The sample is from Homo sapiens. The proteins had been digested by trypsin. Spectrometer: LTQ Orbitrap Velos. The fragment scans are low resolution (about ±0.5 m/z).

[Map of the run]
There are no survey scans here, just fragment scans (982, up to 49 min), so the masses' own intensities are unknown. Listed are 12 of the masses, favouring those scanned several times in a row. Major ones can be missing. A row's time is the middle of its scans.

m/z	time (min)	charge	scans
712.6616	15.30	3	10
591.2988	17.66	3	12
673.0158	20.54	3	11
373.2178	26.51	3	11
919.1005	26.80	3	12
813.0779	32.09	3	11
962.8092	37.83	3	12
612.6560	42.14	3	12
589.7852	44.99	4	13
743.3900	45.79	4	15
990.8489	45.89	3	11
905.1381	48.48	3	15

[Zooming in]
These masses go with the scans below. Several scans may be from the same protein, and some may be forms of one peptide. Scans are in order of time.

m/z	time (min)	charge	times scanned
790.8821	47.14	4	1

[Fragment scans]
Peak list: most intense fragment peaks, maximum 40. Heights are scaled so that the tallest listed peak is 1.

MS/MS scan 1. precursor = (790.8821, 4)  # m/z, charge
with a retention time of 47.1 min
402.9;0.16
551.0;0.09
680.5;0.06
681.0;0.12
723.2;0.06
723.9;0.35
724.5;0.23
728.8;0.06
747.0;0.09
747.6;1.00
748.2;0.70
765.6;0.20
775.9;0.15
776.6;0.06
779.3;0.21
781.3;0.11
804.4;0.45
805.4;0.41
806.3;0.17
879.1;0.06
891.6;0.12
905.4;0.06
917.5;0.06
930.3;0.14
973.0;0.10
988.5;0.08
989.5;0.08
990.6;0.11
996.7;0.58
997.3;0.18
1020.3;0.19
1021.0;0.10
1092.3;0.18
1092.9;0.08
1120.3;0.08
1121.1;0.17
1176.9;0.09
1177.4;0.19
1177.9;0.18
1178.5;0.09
Ion assignments: y_8+ = 804.4, y_8++ = 402.9, y_9+ = 917.5, y_15++ = 723.9, y_28+++ = 996.7, b_14++ = 775.9
Interpretation: ATGLVEGLDYQ[+0.9840]FRVYAENSAGLSSPSDPSK as its M+1 isotope
Chance of being right: 0.35
Other contenders: ATGLVEGLDYQFRVYAEN[+0.9840]SAGLSSPSDPSK as its M+1 isotope (confidence 0.10); ATGLVEGLDYQFRVYAENSAGLSSPSDPSK as its M+2 isotope (confidence 0.10)
Deamidation and a 13C precursor both add about 1 Da.
From: Titin (TTN, Q8WZ42), if the peptide is right

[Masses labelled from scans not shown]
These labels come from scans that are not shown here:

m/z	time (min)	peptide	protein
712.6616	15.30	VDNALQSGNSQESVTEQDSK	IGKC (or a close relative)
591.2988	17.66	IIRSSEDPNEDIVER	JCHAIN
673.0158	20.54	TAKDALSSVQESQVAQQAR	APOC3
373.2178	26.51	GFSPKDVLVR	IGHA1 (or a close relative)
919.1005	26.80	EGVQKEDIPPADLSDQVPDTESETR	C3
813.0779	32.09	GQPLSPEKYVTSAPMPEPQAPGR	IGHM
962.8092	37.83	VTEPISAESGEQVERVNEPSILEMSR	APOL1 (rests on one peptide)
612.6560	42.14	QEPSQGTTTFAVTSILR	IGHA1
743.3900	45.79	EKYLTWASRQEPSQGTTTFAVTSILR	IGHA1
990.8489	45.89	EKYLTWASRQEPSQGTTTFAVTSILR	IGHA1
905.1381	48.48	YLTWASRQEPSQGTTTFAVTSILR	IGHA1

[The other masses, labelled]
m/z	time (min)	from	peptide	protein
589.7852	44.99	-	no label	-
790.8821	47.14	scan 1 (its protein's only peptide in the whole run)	ATGLVEGLDYQ[+0.9840]FRVYAENSAGLSSPSDPSK as its M+1 isotope (only a guess)	TTN, if the peptide is right (rests on one peptide)